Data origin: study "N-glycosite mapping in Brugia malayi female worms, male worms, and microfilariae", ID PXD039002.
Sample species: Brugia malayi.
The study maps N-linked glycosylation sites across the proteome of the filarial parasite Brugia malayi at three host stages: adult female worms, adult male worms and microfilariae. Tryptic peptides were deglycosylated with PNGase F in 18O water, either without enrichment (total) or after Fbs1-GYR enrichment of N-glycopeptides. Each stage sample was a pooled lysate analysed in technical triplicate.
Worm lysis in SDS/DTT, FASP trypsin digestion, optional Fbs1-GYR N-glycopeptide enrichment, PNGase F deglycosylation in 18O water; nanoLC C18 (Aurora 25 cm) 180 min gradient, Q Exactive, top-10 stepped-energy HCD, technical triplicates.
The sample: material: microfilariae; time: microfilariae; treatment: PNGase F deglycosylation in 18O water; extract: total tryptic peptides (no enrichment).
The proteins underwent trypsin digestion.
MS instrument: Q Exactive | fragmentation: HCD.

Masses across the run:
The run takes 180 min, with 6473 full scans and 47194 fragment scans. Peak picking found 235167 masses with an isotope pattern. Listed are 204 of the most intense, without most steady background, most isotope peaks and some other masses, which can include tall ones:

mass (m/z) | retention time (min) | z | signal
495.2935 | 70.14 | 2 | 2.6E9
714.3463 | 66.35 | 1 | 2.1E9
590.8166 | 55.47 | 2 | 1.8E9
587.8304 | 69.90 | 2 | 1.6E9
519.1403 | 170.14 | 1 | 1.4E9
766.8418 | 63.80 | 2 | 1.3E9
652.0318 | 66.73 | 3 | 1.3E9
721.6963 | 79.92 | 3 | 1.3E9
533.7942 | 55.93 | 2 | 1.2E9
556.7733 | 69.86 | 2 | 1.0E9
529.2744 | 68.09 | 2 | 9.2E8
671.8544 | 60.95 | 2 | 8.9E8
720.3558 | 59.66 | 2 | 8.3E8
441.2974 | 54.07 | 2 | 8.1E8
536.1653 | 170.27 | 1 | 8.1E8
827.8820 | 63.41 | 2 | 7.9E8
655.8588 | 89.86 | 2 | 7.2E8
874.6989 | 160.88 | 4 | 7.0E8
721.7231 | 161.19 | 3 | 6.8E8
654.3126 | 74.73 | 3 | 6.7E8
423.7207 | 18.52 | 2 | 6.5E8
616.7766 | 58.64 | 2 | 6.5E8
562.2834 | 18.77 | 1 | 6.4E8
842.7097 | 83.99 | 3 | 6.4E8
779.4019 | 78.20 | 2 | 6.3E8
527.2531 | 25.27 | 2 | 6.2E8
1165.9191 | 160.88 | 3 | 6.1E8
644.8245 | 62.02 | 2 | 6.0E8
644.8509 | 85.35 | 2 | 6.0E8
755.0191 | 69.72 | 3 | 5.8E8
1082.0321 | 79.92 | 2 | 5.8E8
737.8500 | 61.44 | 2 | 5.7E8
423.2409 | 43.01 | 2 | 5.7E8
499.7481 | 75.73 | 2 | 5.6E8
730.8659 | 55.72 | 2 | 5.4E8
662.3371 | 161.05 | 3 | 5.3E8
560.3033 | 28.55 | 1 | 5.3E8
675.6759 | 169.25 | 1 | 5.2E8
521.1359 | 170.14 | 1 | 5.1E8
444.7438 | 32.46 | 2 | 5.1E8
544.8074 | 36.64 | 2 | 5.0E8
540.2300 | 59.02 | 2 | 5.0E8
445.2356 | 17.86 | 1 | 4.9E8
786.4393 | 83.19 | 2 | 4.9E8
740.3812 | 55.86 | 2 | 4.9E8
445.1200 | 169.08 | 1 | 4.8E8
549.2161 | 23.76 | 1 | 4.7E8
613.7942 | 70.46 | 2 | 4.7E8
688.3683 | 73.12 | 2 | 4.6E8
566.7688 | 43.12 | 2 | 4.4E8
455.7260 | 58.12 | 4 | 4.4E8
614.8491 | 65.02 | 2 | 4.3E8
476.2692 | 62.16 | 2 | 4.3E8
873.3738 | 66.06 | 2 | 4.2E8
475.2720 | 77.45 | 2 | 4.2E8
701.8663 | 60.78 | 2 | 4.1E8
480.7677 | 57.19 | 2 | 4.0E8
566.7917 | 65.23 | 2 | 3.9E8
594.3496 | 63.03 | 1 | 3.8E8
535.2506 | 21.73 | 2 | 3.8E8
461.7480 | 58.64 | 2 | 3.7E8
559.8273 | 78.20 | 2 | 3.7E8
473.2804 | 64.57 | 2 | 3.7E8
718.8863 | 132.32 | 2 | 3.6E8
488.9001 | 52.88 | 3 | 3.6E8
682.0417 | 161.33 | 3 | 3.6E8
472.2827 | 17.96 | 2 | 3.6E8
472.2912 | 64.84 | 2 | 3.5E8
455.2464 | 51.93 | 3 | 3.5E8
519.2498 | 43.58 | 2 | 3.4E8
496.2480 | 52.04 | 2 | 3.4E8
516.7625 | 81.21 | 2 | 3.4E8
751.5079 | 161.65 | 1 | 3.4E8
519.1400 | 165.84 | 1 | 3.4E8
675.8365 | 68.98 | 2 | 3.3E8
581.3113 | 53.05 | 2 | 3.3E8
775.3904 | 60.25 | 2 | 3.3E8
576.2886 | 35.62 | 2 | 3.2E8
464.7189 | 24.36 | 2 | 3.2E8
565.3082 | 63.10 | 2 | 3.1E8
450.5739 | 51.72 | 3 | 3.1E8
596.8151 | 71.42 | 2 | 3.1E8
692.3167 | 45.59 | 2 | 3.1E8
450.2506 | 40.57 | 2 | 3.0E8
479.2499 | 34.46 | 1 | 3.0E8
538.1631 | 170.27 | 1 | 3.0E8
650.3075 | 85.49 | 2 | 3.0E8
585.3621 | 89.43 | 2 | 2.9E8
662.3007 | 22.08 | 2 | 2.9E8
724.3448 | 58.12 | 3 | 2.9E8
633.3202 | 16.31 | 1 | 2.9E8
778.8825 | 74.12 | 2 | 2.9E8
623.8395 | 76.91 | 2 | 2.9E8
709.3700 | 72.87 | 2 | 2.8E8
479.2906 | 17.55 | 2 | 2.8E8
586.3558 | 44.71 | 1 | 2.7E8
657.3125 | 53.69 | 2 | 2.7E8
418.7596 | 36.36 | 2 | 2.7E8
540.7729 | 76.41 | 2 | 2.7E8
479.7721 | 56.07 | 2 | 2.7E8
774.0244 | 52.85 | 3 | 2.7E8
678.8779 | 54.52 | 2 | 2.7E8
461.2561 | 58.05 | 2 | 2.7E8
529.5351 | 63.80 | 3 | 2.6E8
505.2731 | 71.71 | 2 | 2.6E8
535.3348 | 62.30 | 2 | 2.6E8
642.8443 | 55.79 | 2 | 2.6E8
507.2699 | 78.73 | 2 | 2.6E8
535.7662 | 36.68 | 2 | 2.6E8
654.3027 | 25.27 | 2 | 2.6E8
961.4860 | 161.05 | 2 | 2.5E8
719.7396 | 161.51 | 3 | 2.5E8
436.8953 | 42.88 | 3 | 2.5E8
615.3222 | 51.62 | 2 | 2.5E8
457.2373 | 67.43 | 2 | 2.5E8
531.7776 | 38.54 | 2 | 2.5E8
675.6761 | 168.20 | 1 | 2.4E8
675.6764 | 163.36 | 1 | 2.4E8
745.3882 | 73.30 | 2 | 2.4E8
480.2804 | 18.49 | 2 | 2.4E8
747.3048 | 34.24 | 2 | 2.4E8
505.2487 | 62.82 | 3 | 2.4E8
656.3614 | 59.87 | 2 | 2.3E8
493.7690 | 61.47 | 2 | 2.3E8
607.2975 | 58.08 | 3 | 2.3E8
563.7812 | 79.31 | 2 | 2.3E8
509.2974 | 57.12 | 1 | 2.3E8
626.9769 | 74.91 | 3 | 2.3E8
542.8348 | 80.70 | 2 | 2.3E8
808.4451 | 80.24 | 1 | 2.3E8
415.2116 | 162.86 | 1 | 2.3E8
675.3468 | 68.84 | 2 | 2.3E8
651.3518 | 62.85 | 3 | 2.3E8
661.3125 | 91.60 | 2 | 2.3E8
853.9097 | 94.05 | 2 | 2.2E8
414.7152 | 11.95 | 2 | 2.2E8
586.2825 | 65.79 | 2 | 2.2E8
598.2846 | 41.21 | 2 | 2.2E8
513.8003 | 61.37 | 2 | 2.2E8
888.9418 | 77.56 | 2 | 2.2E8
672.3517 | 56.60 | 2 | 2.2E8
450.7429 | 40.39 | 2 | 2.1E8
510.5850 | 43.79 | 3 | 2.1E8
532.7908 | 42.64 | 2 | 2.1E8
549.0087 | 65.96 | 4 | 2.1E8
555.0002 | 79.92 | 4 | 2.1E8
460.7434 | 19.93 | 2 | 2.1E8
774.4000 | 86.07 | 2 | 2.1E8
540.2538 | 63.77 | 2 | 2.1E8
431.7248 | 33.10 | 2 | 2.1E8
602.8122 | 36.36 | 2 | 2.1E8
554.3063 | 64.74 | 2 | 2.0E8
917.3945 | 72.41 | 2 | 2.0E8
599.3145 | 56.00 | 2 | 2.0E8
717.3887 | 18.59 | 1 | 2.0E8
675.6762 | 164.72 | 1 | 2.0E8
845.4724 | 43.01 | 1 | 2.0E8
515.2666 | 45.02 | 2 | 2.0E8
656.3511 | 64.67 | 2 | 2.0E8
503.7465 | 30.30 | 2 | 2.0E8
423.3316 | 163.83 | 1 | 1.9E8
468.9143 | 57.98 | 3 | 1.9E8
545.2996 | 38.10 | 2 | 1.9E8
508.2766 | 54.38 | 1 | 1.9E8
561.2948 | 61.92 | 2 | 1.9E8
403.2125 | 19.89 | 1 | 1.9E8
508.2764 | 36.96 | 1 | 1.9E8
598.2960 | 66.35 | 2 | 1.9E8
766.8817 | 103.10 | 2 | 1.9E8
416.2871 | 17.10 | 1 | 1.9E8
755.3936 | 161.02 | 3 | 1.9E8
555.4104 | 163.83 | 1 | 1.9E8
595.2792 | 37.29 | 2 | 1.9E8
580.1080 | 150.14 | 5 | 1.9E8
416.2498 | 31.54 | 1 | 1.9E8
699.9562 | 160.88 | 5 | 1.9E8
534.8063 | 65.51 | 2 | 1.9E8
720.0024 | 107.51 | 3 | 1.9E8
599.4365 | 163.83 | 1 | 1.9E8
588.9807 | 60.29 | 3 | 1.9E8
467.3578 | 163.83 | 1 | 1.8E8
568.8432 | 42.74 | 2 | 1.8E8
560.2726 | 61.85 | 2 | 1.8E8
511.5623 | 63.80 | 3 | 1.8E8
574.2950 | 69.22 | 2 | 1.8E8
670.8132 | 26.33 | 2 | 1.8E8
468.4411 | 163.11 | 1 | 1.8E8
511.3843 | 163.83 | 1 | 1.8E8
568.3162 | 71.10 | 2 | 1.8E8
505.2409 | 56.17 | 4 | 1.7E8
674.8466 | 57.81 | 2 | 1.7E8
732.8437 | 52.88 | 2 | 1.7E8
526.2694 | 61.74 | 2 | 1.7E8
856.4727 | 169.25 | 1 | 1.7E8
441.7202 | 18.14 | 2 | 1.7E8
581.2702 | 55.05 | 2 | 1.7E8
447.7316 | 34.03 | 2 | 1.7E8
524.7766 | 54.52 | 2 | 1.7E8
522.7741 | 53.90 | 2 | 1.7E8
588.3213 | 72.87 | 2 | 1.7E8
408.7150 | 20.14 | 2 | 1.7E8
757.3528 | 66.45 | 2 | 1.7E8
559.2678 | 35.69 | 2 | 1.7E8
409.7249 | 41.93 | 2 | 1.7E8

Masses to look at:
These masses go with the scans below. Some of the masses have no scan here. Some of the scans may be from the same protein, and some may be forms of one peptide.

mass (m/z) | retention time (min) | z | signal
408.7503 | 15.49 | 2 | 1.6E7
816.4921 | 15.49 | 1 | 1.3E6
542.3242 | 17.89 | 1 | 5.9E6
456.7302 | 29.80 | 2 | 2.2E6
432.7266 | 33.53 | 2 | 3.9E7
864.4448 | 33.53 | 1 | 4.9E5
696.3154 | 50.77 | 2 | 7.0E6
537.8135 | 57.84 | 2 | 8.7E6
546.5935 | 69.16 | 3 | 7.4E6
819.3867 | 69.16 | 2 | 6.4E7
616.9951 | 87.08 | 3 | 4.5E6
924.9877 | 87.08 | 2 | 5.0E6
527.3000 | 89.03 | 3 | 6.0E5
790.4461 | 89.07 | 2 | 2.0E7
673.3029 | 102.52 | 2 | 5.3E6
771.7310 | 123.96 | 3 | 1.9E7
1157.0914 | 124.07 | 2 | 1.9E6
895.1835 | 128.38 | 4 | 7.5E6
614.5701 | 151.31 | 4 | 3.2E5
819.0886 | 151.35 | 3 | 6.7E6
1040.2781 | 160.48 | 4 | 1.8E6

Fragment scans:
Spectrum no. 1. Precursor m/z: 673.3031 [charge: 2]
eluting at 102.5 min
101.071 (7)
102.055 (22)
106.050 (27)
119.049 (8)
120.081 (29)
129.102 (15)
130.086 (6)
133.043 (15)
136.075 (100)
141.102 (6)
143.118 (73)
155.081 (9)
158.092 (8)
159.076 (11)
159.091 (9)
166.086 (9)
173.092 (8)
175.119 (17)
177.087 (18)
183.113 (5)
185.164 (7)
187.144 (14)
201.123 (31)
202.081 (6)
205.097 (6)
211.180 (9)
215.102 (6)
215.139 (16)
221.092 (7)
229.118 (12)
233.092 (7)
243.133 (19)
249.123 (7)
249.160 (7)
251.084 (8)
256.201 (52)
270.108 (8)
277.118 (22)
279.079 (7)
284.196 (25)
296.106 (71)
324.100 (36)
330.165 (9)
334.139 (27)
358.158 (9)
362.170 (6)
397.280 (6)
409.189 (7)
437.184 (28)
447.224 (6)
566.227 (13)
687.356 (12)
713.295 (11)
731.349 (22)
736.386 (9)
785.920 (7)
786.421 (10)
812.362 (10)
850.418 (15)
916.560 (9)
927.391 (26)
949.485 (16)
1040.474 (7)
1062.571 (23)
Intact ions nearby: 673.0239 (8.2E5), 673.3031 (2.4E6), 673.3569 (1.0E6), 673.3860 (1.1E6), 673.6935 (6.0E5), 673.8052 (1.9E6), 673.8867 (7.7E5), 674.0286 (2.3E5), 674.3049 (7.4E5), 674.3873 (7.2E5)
Proposed peptide: C[Carbamidomethyl]YIEFVDIEAS 99%
From: Macrophage migration inhibitory factor homolog (Bm1_28435, P91850)
Peak labels: {"136.08": "immonium Y", "296.11": "a2", "324.10": "b2", "120.08": "immonium F", "437.18": "b3", "106.05": "y1", "927.39": "b7", "102.06": "immonium E", "177.09": "y2", "133.04": "a1", "566.23": "b4", "713.30": "b5", "159.08": "y2-H2O", "812.36": "b6", "358.16": "int(DIE)", "1040.47": "b8", "409.19": "a3", "362.17": "int(FVD)"}

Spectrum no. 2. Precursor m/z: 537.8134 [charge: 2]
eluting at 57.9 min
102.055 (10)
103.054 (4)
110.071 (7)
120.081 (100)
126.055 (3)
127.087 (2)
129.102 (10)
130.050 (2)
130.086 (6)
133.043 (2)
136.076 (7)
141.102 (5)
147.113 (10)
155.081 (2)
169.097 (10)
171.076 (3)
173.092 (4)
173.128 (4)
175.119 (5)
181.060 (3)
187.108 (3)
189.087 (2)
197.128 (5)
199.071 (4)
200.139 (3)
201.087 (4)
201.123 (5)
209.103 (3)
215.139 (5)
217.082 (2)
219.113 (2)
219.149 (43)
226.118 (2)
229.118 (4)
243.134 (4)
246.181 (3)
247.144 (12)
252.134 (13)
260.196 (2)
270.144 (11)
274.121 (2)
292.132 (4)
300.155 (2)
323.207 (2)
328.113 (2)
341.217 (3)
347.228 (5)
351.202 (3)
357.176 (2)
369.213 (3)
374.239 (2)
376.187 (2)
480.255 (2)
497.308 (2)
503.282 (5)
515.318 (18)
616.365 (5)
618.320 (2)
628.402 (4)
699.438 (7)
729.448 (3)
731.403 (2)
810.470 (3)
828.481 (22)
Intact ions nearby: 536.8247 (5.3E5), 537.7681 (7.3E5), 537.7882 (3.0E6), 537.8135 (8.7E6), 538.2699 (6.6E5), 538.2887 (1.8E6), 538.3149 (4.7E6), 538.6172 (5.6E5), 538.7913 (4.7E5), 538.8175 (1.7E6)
Proposed peptide: FVEALPATVK 99%
From: BMA-MRPL-12 (bma-mrpl-12, A0A0H5S2H4)
Peak labels: {"120.08": "immonium F", "219.15": "a2", "828.48": "y8", "515.32": "y5", "252.13": "int(PAT-H2O)", "247.14": "b2", "270.14": "int(PAT)", "129.10": "y1-H2O", "147.11": "y1", "102.06": "immonium E", "169.10": "int(PA)", "699.44": "y7", "130.09": "y1-NH3", "141.10": "int(PA-CO)", "347.23": "y3", "201.12": "int(TV)", "173.13": "int(TV-CO)", "229.12": "int(VE)", "201.09": "int(EA)", "628.40": "y6", "173.09": "int(AT)", "246.18": "y2", "810.47": "y8-H2O", "369.21": "int(PATV)", "341.22": "y7-H2O++", "155.08": "int(AT-H2O)", "497.31": "y5-H2O", "376.19": "b3", "300.16": "int(VEA)"}

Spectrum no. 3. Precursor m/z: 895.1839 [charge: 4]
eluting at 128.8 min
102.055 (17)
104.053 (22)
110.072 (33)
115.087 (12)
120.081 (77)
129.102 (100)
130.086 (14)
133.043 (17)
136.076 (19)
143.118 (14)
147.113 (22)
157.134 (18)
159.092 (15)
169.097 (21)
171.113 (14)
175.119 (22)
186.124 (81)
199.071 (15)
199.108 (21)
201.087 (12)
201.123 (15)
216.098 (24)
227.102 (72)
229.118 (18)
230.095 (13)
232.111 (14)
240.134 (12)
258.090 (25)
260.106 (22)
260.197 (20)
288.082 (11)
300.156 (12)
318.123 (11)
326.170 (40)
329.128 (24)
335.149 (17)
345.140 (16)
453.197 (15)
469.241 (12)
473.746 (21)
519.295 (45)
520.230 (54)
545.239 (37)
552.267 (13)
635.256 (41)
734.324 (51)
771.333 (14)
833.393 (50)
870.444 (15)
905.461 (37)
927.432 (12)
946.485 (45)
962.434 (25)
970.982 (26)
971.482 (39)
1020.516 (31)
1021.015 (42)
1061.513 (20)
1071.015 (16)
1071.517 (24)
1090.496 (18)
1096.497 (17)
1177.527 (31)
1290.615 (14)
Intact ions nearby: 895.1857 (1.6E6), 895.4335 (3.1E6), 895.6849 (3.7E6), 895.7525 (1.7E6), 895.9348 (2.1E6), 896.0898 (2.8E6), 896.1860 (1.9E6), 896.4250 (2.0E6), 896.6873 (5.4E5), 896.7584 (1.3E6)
Proposed peptide: ALGKPESYVSIHVN[Deamidated]GGQAMVFGGSEDPC[Carbamidomethyl]AVC[Carbamidomethyl]VLK 45%
From: Macrophage migration inhibitory factor homolog (Bm1_28435, P91850), if the peptide is right
Peak labels: {"129.10": "y1-H2O", "120.08": "immonium F", "946.49": "y8", "519.30": "y4", "1021.02": "b20++ M+1", "971.48": "b19++ M+1", "905.46": "b18++", "110.07": "immonium H", "1020.52": "b20++", "970.98": "b19++", "329.13": "int(PC[Carbamidomethyl]A)", "104.05": "immonium M", "147.11": "y1", "473.75": "y8++", "260.20": "y2", "1061.51": "y9", "136.08": "immonium Y", "157.13": "a2", "133.04": "immonium C(cam)", "102.06": "immonium E", "130.09": "y1-NH3"}

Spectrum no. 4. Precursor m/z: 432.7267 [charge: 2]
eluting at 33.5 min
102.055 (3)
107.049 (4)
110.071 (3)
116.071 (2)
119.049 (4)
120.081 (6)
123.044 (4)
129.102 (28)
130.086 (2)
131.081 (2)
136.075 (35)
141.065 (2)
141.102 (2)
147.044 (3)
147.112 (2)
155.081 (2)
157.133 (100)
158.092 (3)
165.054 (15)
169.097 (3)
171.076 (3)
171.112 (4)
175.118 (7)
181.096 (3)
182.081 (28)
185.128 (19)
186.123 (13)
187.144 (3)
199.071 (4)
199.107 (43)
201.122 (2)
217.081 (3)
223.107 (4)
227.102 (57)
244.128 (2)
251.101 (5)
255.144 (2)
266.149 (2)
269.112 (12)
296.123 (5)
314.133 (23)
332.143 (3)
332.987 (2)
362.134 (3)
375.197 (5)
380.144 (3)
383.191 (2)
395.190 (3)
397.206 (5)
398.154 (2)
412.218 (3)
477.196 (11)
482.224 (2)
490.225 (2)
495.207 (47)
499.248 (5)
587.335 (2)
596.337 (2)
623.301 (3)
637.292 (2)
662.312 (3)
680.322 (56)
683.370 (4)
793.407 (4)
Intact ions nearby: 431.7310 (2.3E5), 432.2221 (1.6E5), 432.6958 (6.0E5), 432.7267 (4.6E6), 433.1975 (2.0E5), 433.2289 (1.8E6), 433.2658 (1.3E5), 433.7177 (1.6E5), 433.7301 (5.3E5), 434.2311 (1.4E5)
Proposed peptide: ALGKPESY 99%
From: Macrophage migration inhibitory factor homolog (Bm1_28435, P91850)
Peak labels: {"157.13": "a2", "227.10": "int(PE)", "680.32": "y6", "495.21": "y4", "199.11": "int(PE-CO)", "136.08": "immonium Y", "182.08": "y1", "314.13": "int(PES)", "185.13": "b2", "186.12": "int(GK)", "269.11": "y2", "477.20": "y4-H2O", "296.12": "int(PES-H2O)", "397.21": "y7++", "251.10": "y2-H2O", "683.37": "b7", "199.07": "int(ES-H2O)", "171.11": "int(LG)", "793.41": "y7", "662.31": "y6-H2O", "412.22": "int(GKPE)", "102.06": "immonium E", "380.14": "y3-H2O", "623.30": "y5", "217.08": "int(ES)", "596.34": "b6", "398.15": "y3"}

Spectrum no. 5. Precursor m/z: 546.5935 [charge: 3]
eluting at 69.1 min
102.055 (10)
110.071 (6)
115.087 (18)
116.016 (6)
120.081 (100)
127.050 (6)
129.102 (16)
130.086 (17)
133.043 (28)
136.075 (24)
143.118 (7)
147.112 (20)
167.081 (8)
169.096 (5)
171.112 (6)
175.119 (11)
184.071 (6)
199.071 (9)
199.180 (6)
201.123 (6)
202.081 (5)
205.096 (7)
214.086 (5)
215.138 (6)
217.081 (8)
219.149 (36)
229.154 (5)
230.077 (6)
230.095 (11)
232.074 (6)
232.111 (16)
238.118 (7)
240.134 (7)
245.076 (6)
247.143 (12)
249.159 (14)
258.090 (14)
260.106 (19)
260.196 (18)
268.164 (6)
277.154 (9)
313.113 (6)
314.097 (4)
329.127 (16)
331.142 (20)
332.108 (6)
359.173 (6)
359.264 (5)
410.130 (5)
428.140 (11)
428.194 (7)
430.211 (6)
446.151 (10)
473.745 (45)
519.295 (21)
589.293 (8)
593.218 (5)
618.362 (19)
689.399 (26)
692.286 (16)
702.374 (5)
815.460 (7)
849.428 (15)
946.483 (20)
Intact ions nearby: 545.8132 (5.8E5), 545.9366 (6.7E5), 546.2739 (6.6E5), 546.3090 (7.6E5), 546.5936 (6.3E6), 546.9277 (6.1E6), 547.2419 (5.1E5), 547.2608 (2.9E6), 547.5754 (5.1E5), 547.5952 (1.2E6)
Proposed peptide: VFGGSEDPC[Carbamidomethyl]AVC[Carbamidomethyl]VLK 99%
From: Macrophage migration inhibitory factor homolog (Bm1_28435, P91850)
Peak labels: {"120.08": "immonium F", "473.75": "y8++", "219.15": "a2", "133.04": "immonium C(cam)", "689.40": "y6", "519.30": "y4", "946.48": "y8", "331.14": "int(C[Carbamidomethyl]AV)", "147.11": "y1", "618.36": "y5", "260.11": "int(VC[Carbamidomethyl])", "260.20": "y2", "130.09": "y1-NH3", "232.11": "int(VC[Carbamidomethyl]-CO)", "329.13": "int(PC[Carbamidomethyl]A)", "129.10": "y1-H2O", "692.29": "b7", "849.43": "y7", "258.09": "int(PC[Carbamidomethyl])", "247.14": "b2", "230.10": "int(PC[Carbamidomethyl]-CO)", "102.06": "immonium E", "199.07": "int(SE-H2O)", "217.08": "int(SE)", "428.19": "int(PC[Carbamidomethyl]AV)", "143.12": "int(AV-CO)", "205.10": "int(FG)", "332.11": "int(SED)", "430.21": "b5-H2O", "359.17": "int(VC[Carbamidomethyl]V)", "245.08": "int(ED)", "184.07": "int(GGS-H2O)", "232.07": "int(C[Carbamidomethyl]A)", "171.11": "int(AV)", "202.08": "int(GGS)", "359.26": "y3", "314.10": "int(SED-H2O)"}

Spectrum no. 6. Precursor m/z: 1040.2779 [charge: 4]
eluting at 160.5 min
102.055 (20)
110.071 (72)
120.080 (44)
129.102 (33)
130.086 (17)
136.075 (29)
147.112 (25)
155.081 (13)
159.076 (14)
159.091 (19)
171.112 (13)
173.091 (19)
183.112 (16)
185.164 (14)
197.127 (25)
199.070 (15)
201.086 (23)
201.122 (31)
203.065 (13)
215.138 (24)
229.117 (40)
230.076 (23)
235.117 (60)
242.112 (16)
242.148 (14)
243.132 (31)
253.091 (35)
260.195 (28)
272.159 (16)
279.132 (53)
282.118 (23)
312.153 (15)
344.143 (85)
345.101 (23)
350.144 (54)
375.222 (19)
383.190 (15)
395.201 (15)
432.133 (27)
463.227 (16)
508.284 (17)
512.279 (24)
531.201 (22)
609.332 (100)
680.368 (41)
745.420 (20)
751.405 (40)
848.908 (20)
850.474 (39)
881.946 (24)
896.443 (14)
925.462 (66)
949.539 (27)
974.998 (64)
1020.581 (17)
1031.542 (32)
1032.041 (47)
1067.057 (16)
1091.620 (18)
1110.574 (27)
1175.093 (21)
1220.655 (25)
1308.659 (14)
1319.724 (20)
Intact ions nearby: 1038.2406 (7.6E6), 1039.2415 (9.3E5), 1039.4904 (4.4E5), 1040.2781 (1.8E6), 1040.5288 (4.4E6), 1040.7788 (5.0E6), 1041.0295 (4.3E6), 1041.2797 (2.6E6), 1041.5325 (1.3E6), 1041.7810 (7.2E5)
Proposed peptide: IDDLMNVSGHLLSTAEIESALVSDNDVVEAAVVAAPHDIK 99%
From: Acetyl-coenzyme A synthetase (Bma-acs-19, A0A1P6BVP6)
Peak labels: {"609.33": "y5", "344.14": "b3", "110.07": "immonium H", "925.46": "y18++", "975.00": "y19++", "235.12": "int(PH)", "350.14": "int(PHD)", "1032.04": "y20++ M+1", "680.37": "y6", "229.12": "b2", "751.41": "y7", "850.47": "y8", "253.09": "int(HD)", "129.10": "y1-H2O", "1031.54": "y20++", "201.12": "a2", "243.13": "int(EI)", "260.20": "y2", "432.13": "int(SDND)", "949.54": "y9", "1110.57": "y22++", "147.11": "y1", "1220.66": "y12", "215.14": "int(EI-CO)", "512.28": "y4", "881.95": "y17++", "201.09": "int(AE)", "345.10": "int(DND)", "282.12": "int(SGH)", "230.08": "int(DN)", "1175.09": "y23++", "848.91": "b16++", "1319.72": "y13", "102.06": "immonium E", "173.09": "int(TA)", "375.22": "y3", "1091.62": "y11", "1020.58": "y10", "130.09": "y1-NH3", "272.16": "int(SAL)", "1067.06": "y21++", "463.23": "int(PHDI)", "395.20": "int(SGHL)", "1308.66": "b12", "896.44": "b17-H2O++", "242.15": "int(AAV)", "159.08": "int(SA)", "203.07": "int(SD)", "155.08": "int(TA-H2O)", "171.11": "int(AV)"}

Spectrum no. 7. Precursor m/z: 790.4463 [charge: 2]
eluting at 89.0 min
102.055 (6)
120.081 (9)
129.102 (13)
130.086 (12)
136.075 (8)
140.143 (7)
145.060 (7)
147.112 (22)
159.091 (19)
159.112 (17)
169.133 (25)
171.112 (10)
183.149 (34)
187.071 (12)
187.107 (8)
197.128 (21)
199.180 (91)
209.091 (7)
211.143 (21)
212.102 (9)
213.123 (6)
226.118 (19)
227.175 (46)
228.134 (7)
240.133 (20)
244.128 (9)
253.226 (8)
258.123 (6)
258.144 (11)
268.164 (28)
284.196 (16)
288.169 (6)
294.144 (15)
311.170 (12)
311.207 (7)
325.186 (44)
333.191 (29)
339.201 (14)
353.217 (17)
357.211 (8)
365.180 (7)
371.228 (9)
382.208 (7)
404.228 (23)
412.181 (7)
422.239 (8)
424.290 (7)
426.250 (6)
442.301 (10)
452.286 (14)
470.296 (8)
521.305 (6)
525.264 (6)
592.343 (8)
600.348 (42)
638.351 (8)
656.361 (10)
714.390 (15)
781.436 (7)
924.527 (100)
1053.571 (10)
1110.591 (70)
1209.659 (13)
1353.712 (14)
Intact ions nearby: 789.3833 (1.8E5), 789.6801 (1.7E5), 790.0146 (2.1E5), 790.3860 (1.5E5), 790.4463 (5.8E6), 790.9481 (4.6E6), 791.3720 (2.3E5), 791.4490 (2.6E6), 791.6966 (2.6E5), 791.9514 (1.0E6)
Proposed peptide: LLGSVGEPINPVAWK 99%
From: Acetyl-coenzyme A synthetase (Bma-acs-19, A0A1P6BVP6)
Peak labels: {"924.53": "y8", "199.18": "a2", "1110.59": "y10", "227.18": "b2", "325.19": "int(PIN)", "600.35": "y5", "183.15": "int(PI-CO)", "333.19": "y2", "268.16": "int(PVA)", "169.13": "int(PV-CO)", "404.23": "y3", "147.11": "y1", "211.14": "int(PI)", "197.13": "int(PV)", "240.13": "int(LGS-H2O)", "159.09": "immonium W", "226.12": "int(GSV-H2O)", "159.11": "int(SV-CO)", "353.22": "b4-H2O", "284.20": "b3", "714.39": "y6", "1353.71": "y13", "452.29": "b5-H2O", "1209.66": "y11", "129.10": "y1-H2O", "130.09": "y1-NH3", "311.17": "int(NPV)", "187.07": "int(GE)", "258.14": "int(LGS)", "171.11": "int(LG)", "1053.57": "y9", "656.36": "b7", "442.30": "a5", "244.13": "int(GSV)", "212.10": "int(NP)", "371.23": "b4", "187.11": "int(SV)", "592.34": "int(PINPVA)", "357.21": "int(LGSV)", "638.35": "b7-H2O", "470.30": "b5", "422.24": "int(PINP)", "781.44": "precursor-H2O++", "145.06": "int(GS)", "228.13": "int(IN)", "382.21": "int(NPVA)", "521.31": "int(PINPV)", "258.12": "int(AW)", "102.06": "immonium E"}

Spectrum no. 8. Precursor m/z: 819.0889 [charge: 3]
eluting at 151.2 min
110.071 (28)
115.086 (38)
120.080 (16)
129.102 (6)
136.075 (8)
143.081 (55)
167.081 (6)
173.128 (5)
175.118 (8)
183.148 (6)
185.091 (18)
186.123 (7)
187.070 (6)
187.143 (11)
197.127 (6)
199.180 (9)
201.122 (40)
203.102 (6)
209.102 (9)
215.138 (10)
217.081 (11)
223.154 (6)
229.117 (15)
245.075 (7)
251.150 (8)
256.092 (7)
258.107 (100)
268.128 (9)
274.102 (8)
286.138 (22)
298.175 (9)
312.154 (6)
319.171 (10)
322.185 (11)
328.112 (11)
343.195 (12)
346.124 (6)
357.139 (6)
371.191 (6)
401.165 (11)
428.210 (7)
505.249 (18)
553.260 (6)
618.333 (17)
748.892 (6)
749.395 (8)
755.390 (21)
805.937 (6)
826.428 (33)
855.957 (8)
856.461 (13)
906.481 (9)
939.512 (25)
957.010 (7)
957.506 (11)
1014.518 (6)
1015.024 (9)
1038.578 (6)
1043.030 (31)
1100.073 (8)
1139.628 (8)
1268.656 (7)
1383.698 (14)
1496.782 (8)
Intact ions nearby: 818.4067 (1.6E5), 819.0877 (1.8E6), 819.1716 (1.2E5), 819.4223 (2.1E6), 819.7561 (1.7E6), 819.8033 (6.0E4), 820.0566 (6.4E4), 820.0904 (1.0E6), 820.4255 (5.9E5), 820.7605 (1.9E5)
Proposed peptide: AADLGDTTTLIDETVIAHLWSGR 99%
From: Acetyl-coenzyme A synthetase (Bma-acs-19, A0A1P6BVP6)
Peak labels: {"258.11": "b3", "143.08": "b2", "201.12": "int(TV)", "115.09": "a2", "826.43": "y7", "1043.03": "y19++", "110.07": "immonium H", "939.51": "y8", "286.14": "int(DLG)", "755.39": "y6", "185.09": "int(TT-H2O)", "505.25": "y4", "618.33": "y5", "229.12": "int(DL)", "1383.70": "y12", "856.46": "y15++ M+1", "343.20": "a4", "217.08": "int(DT)", "957.51": "y17++ M+1", "328.11": "int(DET-H2O)", "322.19": "int(IAH)", "187.14": "int(TL-CO)", "401.17": "int(DLGD)", "215.14": "int(TL)", "319.17": "y3", "209.10": "int(AH)", "1015.02": "y18++ M+1", "906.48": "y16++", "749.40": "y13++ M+1", "251.15": "int(HL)", "1139.63": "y10", "855.96": "y15++", "1496.78": "y13", "274.10": "int(GDT)", "175.12": "y1", "957.01": "y17++", "245.08": "int(DE)", "428.21": "b5", "256.09": "int(GDT-H2O)", "1038.58": "y9", "346.12": "int(DET)", "197.13": "int(TL-H2O)", "1014.52": "y18++", "371.19": "b4", "748.89": "y13++", "203.10": "int(TT)", "187.07": "int(AD)", "223.15": "int(HL-CO)", "173.13": "int(TV-CO)"}

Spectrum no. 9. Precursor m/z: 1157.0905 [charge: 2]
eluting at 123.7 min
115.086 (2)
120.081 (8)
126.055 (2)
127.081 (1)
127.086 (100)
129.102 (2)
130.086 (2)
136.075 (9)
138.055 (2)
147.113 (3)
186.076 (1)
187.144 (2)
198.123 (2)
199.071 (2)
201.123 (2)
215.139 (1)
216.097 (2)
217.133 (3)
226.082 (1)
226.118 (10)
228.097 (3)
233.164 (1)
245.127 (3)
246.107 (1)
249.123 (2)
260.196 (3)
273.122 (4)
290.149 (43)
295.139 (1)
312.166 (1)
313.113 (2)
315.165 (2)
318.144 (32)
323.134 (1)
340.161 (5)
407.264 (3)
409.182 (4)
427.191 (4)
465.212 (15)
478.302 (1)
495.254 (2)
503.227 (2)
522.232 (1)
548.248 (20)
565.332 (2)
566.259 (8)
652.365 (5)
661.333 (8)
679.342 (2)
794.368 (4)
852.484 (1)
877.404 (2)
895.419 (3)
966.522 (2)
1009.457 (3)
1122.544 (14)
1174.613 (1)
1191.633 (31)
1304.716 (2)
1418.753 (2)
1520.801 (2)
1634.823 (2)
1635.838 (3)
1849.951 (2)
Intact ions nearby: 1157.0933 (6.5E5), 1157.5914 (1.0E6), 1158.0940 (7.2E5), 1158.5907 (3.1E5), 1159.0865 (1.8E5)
Proposed peptide: [Carbamidomethyl]-PYFTIDTNIPQNSISSAFLK 75%
From: Macrophage migration inhibitory factor homolog (Bm1_28435, P91850), if the peptide is right
Peak labels: {"127.09": "a1", "290.15": "a2", "318.14": "b2", "1191.63": "y11", "548.25": "b4-H2O", "465.21": "b3", "1122.54": "b9", "226.12": "int(PQ)", "136.08": "immonium Y", "661.33": "b5-H2O", "566.26": "b4", "120.08": "immonium F", "340.16": "int(PQN)", "652.37": "y6", "794.37": "b6", "427.19": "int(PQNS)", "260.20": "y2", "1635.84": "y15 M+1", "147.11": "y1", "407.26": "y3", "228.10": "int(SSA-H2O)", "1009.46": "b8", "895.42": "b7", "1304.72": "y12", "1634.82": "y15", "565.33": "y5", "216.10": "int(TN)", "129.10": "y1-H2O", "187.14": "int(TI-CO)", "198.12": "int(PQ-CO)", "679.34": "b5", "130.09": "y1-NH3", "249.12": "int(FT)", "1418.75": "y13", "877.40": "b7-H2O", "201.12": "int(SI)", "966.52": "y9", "315.17": "int(NSI)", "1174.61": "y11-NH3", "478.30": "y4", "852.48": "y8", "215.14": "int(TI)", "246.11": "int(SSA)"}

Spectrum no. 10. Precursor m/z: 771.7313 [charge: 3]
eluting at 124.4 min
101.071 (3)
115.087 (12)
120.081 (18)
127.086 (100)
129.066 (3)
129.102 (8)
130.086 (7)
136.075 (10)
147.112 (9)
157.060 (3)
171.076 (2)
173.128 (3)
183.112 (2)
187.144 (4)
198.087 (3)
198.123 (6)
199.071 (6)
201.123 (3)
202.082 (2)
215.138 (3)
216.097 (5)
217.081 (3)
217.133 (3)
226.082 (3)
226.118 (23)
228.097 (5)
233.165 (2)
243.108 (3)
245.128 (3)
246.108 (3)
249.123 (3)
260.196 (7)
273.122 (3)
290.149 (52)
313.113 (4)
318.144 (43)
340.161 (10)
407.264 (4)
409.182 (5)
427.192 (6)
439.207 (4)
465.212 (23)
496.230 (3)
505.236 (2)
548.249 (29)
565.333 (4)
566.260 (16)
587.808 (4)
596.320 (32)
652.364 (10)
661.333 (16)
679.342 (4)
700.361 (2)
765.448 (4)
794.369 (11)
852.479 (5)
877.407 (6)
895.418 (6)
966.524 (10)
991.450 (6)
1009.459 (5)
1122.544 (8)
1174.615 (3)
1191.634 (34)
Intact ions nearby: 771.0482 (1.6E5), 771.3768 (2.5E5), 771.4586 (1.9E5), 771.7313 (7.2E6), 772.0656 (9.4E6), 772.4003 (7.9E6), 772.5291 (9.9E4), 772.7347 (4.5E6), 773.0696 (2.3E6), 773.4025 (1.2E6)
Proposed peptide: [Carbamidomethyl]-PYFTIDTNIPQNSISSAFLK 75%
From: Macrophage migration inhibitory factor homolog (Bm1_28435, P91850), if the peptide is right
Peak labels: {"127.09": "a1", "290.15": "a2", "318.14": "b2", "1191.63": "y11", "596.32": "y11++", "548.25": "b4-H2O", "465.21": "b3", "226.12": "int(PQ)", "120.08": "immonium F", "566.26": "b4", "661.33": "b5-H2O", "794.37": "b6", "136.08": "immonium Y", "652.36": "y6", "966.52": "y9", "340.16": "int(PQN)", "147.11": "y1", "1122.54": "b9", "129.10": "y1-H2O", "260.20": "y2", "130.09": "y1-NH3", "427.19": "int(PQNS)", "198.12": "int(PQ-CO)", "199.07": "int(DT-H2O)", "895.42": "b7", "877.41": "b7-H2O", "991.45": "b8-H2O", "216.10": "int(TN)", "228.10": "int(SSA-H2O)", "1009.46": "b8", "852.48": "y8", "187.14": "int(TI-CO)", "565.33": "y5", "587.81": "y11-NH3++", "407.26": "y3", "765.45": "y7", "679.34": "b5", "215.14": "int(TI)", "173.13": "int(SI-CO)", "246.11": "int(SSA)", "1174.62": "y11-NH3", "198.09": "int(TN-H2O)", "201.12": "int(SI)", "249.12": "int(FT)", "217.08": "int(DT)", "101.07": "immonium Q", "243.11": "int(QN)", "202.08": "int(NS)", "183.11": "int(SI-H2O)"}

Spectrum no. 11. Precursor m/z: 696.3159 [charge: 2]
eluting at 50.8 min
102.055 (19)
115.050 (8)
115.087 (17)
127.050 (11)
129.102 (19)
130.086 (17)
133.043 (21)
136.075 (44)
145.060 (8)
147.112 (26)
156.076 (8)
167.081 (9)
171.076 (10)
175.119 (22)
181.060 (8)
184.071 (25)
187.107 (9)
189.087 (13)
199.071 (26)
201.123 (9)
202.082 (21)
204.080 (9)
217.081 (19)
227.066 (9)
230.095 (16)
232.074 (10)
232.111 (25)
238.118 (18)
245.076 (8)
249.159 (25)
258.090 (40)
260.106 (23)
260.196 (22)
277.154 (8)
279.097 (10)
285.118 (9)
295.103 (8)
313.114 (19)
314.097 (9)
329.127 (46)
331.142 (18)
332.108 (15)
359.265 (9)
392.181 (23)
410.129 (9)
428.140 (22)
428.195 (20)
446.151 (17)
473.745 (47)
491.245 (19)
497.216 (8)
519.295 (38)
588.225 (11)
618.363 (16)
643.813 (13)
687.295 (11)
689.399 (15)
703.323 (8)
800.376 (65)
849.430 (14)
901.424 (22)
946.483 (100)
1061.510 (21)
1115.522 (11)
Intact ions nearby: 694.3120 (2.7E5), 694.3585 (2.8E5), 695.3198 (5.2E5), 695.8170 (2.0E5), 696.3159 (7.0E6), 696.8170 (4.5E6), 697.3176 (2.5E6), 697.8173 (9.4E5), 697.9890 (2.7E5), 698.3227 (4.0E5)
Relative to scan 5, the neutral mass is about 246.14 Da lighter. The peaks in common include that scan's y2, y3, y4, y5, y6, y7, y8 and y8++. Moved by the same mass: that scan's b7 to 446.15 (b5 here).
Proposed peptide: GGSEDPC[Carbamidomethyl]AVC[Carbamidomethyl]VLK 99%
From: Macrophage migration inhibitory factor homolog (Bm1_28435, P91850)
Peak labels: {"946.48": "y8", "473.75": "y8++", "329.13": "int(PC[Carbamidomethyl]A)", "519.30": "y4", "147.11": "y1", "184.07": "b3-H2O", "260.20": "y2", "428.14": "b5-H2O", "1061.51": "y9", "133.04": "immonium C(cam)", "202.08": "b3", "428.20": "int(PC[Carbamidomethyl]AV)", "102.06": "immonium E", "313.11": "b4-H2O", "129.10": "y1-H2O", "331.14": "int(C[Carbamidomethyl]AV)", "130.09": "y1-NH3", "446.15": "b5", "618.36": "y5", "332.11": "int(SED)", "689.40": "y6", "849.43": "y7", "687.30": "int(PC[Carbamidomethyl]AVC[Carbamidomethyl]V)", "588.23": "int(PC[Carbamidomethyl]AVC[Carbamidomethyl])", "314.10": "int(SED-H2O)", "359.27": "y3", "115.05": "b2"}

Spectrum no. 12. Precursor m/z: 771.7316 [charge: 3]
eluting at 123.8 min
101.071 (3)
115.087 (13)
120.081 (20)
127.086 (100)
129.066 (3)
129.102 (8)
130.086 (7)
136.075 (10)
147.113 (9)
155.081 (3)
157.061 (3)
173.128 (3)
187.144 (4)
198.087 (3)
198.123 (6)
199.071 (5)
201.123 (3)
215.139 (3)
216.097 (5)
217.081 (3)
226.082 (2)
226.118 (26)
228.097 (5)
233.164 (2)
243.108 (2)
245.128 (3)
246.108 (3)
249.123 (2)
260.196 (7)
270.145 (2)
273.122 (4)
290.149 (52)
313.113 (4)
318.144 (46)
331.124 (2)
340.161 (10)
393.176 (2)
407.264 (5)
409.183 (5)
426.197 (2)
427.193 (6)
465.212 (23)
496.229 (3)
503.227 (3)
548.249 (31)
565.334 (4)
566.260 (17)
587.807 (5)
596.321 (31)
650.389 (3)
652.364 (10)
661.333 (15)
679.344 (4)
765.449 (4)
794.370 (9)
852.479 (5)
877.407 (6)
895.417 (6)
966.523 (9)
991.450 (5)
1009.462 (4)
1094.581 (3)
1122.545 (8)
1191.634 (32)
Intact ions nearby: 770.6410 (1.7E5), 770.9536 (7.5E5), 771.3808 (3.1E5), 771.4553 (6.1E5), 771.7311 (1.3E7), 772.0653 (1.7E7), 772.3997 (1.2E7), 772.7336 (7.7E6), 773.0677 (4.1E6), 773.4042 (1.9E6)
Proposed peptide: [Carbamidomethyl]-PYFTIDTNIPQNSISSAFLK 90%
From: Macrophage migration inhibitory factor homolog (Bm1_28435, P91850)
Peak labels: {"127.09": "a1", "290.15": "a2", "318.14": "b2", "1191.63": "y11", "596.32": "y11++", "548.25": "b4-H2O", "226.12": "int(PQ)", "465.21": "b3", "120.08": "immonium F", "566.26": "b4", "661.33": "b5-H2O", "340.16": "int(PQN)", "652.36": "y6", "136.08": "immonium Y", "794.37": "b6", "147.11": "y1", "966.52": "y9", "129.10": "y1-H2O", "1122.55": "b9", "130.09": "y1-NH3", "260.20": "y2", "427.19": "int(PQNS)", "895.42": "b7", "877.41": "b7-H2O", "198.12": "int(PQ-CO)", "228.10": "int(SSA-H2O)", "216.10": "int(TN)", "407.26": "y3", "587.81": "y11-NH3++", "991.45": "b8-H2O", "199.07": "int(DT-H2O)", "852.48": "y8", "765.45": "y7", "1009.46": "b8", "313.11": "int(DTN-H2O)", "187.14": "int(TI-CO)", "565.33": "y5", "679.34": "b5", "215.14": "int(TI)", "155.08": "b1", "198.09": "int(TN-H2O)", "1094.58": "y10", "201.12": "int(SI)", "246.11": "int(SSA)", "173.13": "int(SI-CO)", "101.07": "immonium Q", "217.08": "int(DT)", "331.12": "int(DTN)", "249.12": "int(FT)", "393.18": "int(SSAF)", "243.11": "int(QN)"}

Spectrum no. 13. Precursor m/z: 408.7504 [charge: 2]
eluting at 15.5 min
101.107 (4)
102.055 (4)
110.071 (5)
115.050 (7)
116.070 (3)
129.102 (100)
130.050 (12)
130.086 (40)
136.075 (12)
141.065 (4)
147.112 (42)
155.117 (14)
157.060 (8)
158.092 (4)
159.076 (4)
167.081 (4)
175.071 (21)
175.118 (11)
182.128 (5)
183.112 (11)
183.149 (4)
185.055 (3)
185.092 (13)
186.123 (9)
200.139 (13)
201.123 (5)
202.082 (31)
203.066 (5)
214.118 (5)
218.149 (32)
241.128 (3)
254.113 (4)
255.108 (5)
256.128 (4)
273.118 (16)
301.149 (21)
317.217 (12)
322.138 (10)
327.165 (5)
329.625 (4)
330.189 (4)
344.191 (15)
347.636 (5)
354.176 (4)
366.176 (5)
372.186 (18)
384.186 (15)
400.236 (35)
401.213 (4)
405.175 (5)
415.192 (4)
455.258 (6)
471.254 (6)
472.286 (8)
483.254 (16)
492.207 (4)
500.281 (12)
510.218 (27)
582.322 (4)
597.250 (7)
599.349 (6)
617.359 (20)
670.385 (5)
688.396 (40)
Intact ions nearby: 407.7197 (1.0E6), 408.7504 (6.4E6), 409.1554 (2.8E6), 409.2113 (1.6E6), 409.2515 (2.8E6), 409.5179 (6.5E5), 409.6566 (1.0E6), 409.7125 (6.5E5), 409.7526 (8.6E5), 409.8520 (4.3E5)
Proposed peptide: KASNVVAK 99%
From: Macrophage migration inhibitory factor homolog (Bm1_28435, P91850)
Peak labels: {"129.10": "y1-H2O", "147.11": "y1", "688.40": "y7", "130.09": "y1-NH3", "400.24": "precursor-NH3++", "218.15": "y2", "202.08": "int(SN)", "301.15": "int(SNV)", "617.36": "y6", "372.19": "int(ASNV)", "273.12": "int(ASN)", "483.25": "b5-NH3", "384.19": "b4-NH3", "200.14": "b2", "317.22": "y3", "500.28": "b5", "183.11": "b2-NH3", "186.12": "int(NV-CO)", "472.29": "a5", "599.35": "b6", "214.12": "int(NV)", "201.12": "y2-NH3", "182.13": "b2-H2O", "670.39": "b7", "255.11": "int(ASN-H2O)", "101.11": "a1", "401.21": "b4", "159.08": "int(AS)", "141.07": "int(AS-H2O)", "582.32": "b6-NH3"}

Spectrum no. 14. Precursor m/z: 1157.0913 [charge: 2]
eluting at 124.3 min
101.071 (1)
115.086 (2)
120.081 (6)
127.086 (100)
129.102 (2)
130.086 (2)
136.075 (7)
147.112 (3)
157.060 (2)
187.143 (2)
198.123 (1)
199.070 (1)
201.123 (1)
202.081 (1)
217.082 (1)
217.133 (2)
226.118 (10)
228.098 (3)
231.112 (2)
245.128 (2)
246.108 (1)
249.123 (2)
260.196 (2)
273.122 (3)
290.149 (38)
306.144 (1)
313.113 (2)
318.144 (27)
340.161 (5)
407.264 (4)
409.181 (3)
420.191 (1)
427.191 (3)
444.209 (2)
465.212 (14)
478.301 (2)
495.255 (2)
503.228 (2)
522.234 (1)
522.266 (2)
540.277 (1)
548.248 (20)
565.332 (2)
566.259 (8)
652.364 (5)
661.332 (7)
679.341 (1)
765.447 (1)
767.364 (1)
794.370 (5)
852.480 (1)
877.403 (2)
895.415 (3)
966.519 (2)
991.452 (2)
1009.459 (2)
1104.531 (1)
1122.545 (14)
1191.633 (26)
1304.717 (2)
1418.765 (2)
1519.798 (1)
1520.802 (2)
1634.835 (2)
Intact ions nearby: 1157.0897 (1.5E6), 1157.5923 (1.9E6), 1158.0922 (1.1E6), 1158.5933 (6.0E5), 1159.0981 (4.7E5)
Same neutral mass as scan 12, at another charge and at about the same time. Recurring here: that scan's y2, y3, y5, y6, y7, y8, y9 and y11.
Proposed peptide: [Carbamidomethyl]-PYFTIDTNIPQNSISSAFLK 75%
From: Macrophage migration inhibitory factor homolog (Bm1_28435, P91850), if the peptide is right
Peak labels: {"127.09": "a1", "290.15": "a2", "318.14": "b2", "1191.63": "y11", "548.25": "b4-H2O", "1122.55": "b9", "465.21": "b3", "226.12": "int(PQ)", "566.26": "b4", "136.08": "immonium Y", "661.33": "b5-H2O", "120.08": "immonium F", "340.16": "int(PQN)", "652.36": "y6", "794.37": "b6", "407.26": "y3", "427.19": "int(PQNS)", "147.11": "y1", "895.42": "b7", "228.10": "int(SSA-H2O)", "1634.84": "y15", "260.20": "y2", "1304.72": "y12", "129.10": "y1-H2O", "991.45": "b8-H2O", "1009.46": "b8", "1418.77": "y13", "231.11": "int(FT-H2O)", "130.09": "y1-NH3", "478.30": "y4", "444.21": "int(IDTN)", "1520.80": "y14 M+1", "565.33": "y5", "249.12": "int(FT)", "966.52": "y9", "877.40": "b7-H2O", "202.08": "int(NS)", "246.11": "int(SSA)", "198.12": "int(PQ-CO)", "199.07": "int(DT-H2O)", "1104.53": "b9-H2O", "201.12": "int(SI)", "540.28": "int(PQNSI)", "1519.80": "y14", "852.48": "y8", "679.34": "b5", "101.07": "immonium Q", "306.14": "int(SAF)", "217.08": "int(DT)", "765.45": "y7"}

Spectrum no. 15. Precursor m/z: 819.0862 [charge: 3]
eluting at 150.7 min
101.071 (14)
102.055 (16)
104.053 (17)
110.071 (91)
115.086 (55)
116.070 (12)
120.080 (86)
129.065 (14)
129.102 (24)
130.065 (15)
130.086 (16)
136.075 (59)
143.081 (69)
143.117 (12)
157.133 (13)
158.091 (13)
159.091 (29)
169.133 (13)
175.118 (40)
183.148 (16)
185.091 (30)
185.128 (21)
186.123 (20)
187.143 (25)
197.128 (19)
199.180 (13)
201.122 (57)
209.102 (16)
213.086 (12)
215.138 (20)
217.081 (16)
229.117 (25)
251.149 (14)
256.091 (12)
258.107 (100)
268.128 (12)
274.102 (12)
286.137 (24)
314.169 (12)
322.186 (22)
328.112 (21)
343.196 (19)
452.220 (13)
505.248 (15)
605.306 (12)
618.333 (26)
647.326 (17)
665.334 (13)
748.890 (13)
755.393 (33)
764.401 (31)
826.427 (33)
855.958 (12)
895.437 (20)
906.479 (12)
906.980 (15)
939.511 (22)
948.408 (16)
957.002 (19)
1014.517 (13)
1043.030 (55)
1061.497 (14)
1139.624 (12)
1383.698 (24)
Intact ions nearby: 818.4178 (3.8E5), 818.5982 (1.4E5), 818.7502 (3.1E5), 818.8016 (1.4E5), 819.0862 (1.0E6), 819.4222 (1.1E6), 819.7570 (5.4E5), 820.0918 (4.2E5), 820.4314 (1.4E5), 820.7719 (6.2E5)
Same precursor as scan 8. Recurring here: that scan's y10, y12, y13++, y15++, y16++, y17++, y18++ and y19++.
Proposed peptide: AADLGDTTTLIDETVIAHLWSGR 99%
From: Acetyl-coenzyme A synthetase (Bma-acs-19, A0A1P6BVP6)
Peak labels: {"258.11": "b3", "110.07": "immonium H", "143.08": "b2", "201.12": "int(TV)", "115.09": "a2", "1043.03": "y19++", "175.12": "y1", "826.43": "y7", "755.39": "y6", "159.09": "immonium W", "618.33": "y5", "187.14": "int(TL-CO)", "229.12": "int(DL)", "1383.70": "y12", "286.14": "int(DLG)", "322.19": "int(IAH)", "939.51": "y8", "185.13": "int(IA)", "215.14": "int(TL)", "957.00": "y17++", "197.13": "int(TL-H2O)", "209.10": "int(AH)", "217.08": "int(DT)", "102.06": "immonium E", "906.98": "y16++ M+1", "505.25": "y4", "251.15": "int(HL)", "748.89": "y13++", "1014.52": "y18++", "157.13": "int(IA-CO)", "158.09": "y1-NH3", "855.96": "y15++", "906.48": "y16++", "256.09": "int(GDT-H2O)", "274.10": "int(GDT)", "1139.62": "y10"}

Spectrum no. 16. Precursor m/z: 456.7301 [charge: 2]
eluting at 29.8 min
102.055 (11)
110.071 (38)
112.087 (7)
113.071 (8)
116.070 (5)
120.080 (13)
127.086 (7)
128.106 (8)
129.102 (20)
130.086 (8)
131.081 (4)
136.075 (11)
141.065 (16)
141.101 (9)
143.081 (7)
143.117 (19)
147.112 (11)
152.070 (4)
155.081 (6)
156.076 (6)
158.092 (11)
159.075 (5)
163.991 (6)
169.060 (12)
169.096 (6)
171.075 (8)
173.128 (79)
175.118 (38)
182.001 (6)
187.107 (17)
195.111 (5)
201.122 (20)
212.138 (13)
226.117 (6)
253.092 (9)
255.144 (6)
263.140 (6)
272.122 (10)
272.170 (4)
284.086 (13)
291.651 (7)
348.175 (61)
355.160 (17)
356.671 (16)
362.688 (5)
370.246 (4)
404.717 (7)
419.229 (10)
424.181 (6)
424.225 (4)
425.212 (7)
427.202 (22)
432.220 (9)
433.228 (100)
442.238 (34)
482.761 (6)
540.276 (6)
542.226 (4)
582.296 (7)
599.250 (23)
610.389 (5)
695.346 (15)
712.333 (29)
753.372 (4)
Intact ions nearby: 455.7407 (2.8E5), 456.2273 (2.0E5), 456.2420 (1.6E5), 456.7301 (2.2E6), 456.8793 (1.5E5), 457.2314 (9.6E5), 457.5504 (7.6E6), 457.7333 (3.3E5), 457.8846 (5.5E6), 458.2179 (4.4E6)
Proposed peptide: SILGDHDR 98%
From: Acetyl-coenzyme A synthetase (Bma-acs-19, A0A1P6BVP6)
Peak labels: {"173.13": "a2", "110.07": "immonium H", "175.12": "y1", "712.33": "y6", "599.25": "y5", "427.20": "y3", "201.12": "b2", "356.67": "y6++", "158.09": "y1-NH3", "112.09": "immonium R-NH3", "542.23": "y4"}

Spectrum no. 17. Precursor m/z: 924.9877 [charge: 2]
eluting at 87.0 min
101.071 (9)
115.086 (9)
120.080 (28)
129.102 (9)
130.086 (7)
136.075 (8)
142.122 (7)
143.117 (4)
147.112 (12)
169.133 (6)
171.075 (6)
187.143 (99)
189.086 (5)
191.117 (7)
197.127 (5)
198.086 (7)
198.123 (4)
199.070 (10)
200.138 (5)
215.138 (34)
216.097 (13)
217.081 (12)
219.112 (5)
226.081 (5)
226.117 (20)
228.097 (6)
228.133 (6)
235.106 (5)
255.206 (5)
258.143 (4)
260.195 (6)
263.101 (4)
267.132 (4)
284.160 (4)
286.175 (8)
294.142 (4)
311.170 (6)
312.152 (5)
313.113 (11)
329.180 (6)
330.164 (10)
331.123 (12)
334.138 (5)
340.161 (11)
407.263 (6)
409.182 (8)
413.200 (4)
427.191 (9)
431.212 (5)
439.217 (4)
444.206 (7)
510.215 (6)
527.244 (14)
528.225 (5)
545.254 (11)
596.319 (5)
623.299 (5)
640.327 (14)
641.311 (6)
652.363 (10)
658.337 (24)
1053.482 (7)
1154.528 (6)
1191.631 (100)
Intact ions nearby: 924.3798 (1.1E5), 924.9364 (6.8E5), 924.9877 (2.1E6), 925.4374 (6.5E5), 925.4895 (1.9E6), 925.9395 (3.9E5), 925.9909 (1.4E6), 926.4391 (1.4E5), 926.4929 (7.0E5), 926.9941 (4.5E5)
Against scan 12, this peptide measures about 464.21 Da lighter. Shared peaks include scan 12's y1, y2, y3, y6, y11 and y11++. Shifted by that mass: that scan's b5 to 215.14 (b2 here), b6 to 330.16 (b3 here), b7 to 431.21 (b4 here), b8 to 545.25 (b5 here), b9 to 658.34 (b6 here).
Proposed peptide: TIDTNIPQNSISSAFLK 99%
From: Macrophage migration inhibitory factor homolog (Bm1_28435, P91850)
Peak labels: {"1191.63": "y11", "187.14": "a2", "215.14": "b2", "120.08": "immonium F", "658.34": "b6", "226.12": "int(PQ)", "527.24": "b5-H2O", "640.33": "b6-H2O", "216.10": "int(TN)", "217.08": "int(DT)", "331.12": "int(DTN)", "147.11": "y1", "545.25": "b5", "313.11": "int(DTN-H2O)", "340.16": "int(PQN)", "199.07": "int(DT-H2O)", "330.16": "b3", "652.36": "y6", "427.19": "int(PQNS)", "129.10": "y1-H2O", "101.07": "immonium Q", "130.09": "y1-NH3", "444.21": "int(IDTN)", "191.12": "int(AF-CO)", "198.09": "int(TN-H2O)", "311.17": "int(TNI-H2O)", "329.18": "int(TNI)", "260.20": "y2", "641.31": "b6-NH3", "407.26": "y3", "228.13": "int(NI)", "312.15": "b3-H2O", "197.13": "b2-H2O", "189.09": "int(DT-CO)", "596.32": "y11++", "219.11": "int(AF)", "200.14": "int(NI-CO)", "528.23": "b5-NH3", "431.21": "b4", "198.12": "int(PQ-CO)", "413.20": "b4-H2O"}

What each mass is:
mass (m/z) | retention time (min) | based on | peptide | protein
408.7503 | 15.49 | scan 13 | KASNVVAK | Bm1_28435
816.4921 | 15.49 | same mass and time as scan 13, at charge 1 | KASNVVAK | Bm1_28435
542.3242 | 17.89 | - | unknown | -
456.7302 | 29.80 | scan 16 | SILGDHDR | Bma-acs-19
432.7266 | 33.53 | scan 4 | ALGKPESY | Bm1_28435
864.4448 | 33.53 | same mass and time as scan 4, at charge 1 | ALGKPESY | Bm1_28435
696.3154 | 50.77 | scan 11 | GGSEDPC[Carbamidomethyl]AVC[Carbamidomethyl]VLK | Bm1_28435
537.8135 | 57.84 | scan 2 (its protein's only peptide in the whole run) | FVEALPATVK | bma-mrpl-12 (rests on one peptide)
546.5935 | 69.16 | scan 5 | VFGGSEDPC[Carbamidomethyl]AVC[Carbamidomethyl]VLK | Bm1_28435
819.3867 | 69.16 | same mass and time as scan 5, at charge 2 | VFGGSEDPC[Carbamidomethyl]AVC[Carbamidomethyl]VLK | Bm1_28435
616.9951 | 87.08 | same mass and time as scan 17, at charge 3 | TIDTNIPQNSISSAFLK | Bm1_28435
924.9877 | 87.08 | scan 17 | TIDTNIPQNSISSAFLK | Bm1_28435
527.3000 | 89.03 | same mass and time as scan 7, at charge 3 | LLGSVGEPINPVAWK | Bma-acs-19
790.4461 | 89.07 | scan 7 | LLGSVGEPINPVAWK | Bma-acs-19
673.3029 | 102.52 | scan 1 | C[Carbamidomethyl]YIEFVDIEAS | Bm1_28435
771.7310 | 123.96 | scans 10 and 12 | [Carbamidomethyl]-PYFTIDTNIPQNSISSAFLK | Bm1_28435
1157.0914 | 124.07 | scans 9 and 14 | [Carbamidomethyl]-PYFTIDTNIPQNSISSAFLK (uncertain) | Bm1_28435, if the peptide is right
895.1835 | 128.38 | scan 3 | ALGKPESYVSIHVN[Deamidated]GGQAMVFGGSEDPC[Carbamidomethyl]AVC[Carbamidomethyl]VLK (only a guess) | Bm1_28435, if the peptide is right
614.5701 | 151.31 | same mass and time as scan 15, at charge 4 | AADLGDTTTLIDETVIAHLWSGR | Bma-acs-19
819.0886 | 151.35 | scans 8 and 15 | AADLGDTTTLIDETVIAHLWSGR | Bma-acs-19
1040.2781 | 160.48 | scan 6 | IDDLMNVSGHLLSTAEIESALVSDNDVVEAAVVAAPHDIK | Bma-acs-19

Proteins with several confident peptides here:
- Scans 1, 4, 5, 11, 12, 13 and 17: 7 peptides of Macrophage migration inhibitory factor homolog (Bm1_28435, P91850). These scans cover residues 2-37, 49-63 and 95-105 of its 115 residues. Scans 3, 9, 10 and 14 may belong here too.
- Scans 6, 7, 8, 15 and 16: 4 peptides of Acetyl-coenzyme A synthetase (Bma-acs-19, A0A1P6BVP6). These scans cover residues 416-430, 510-517, 550-589 and 658-680 of its 686 residues.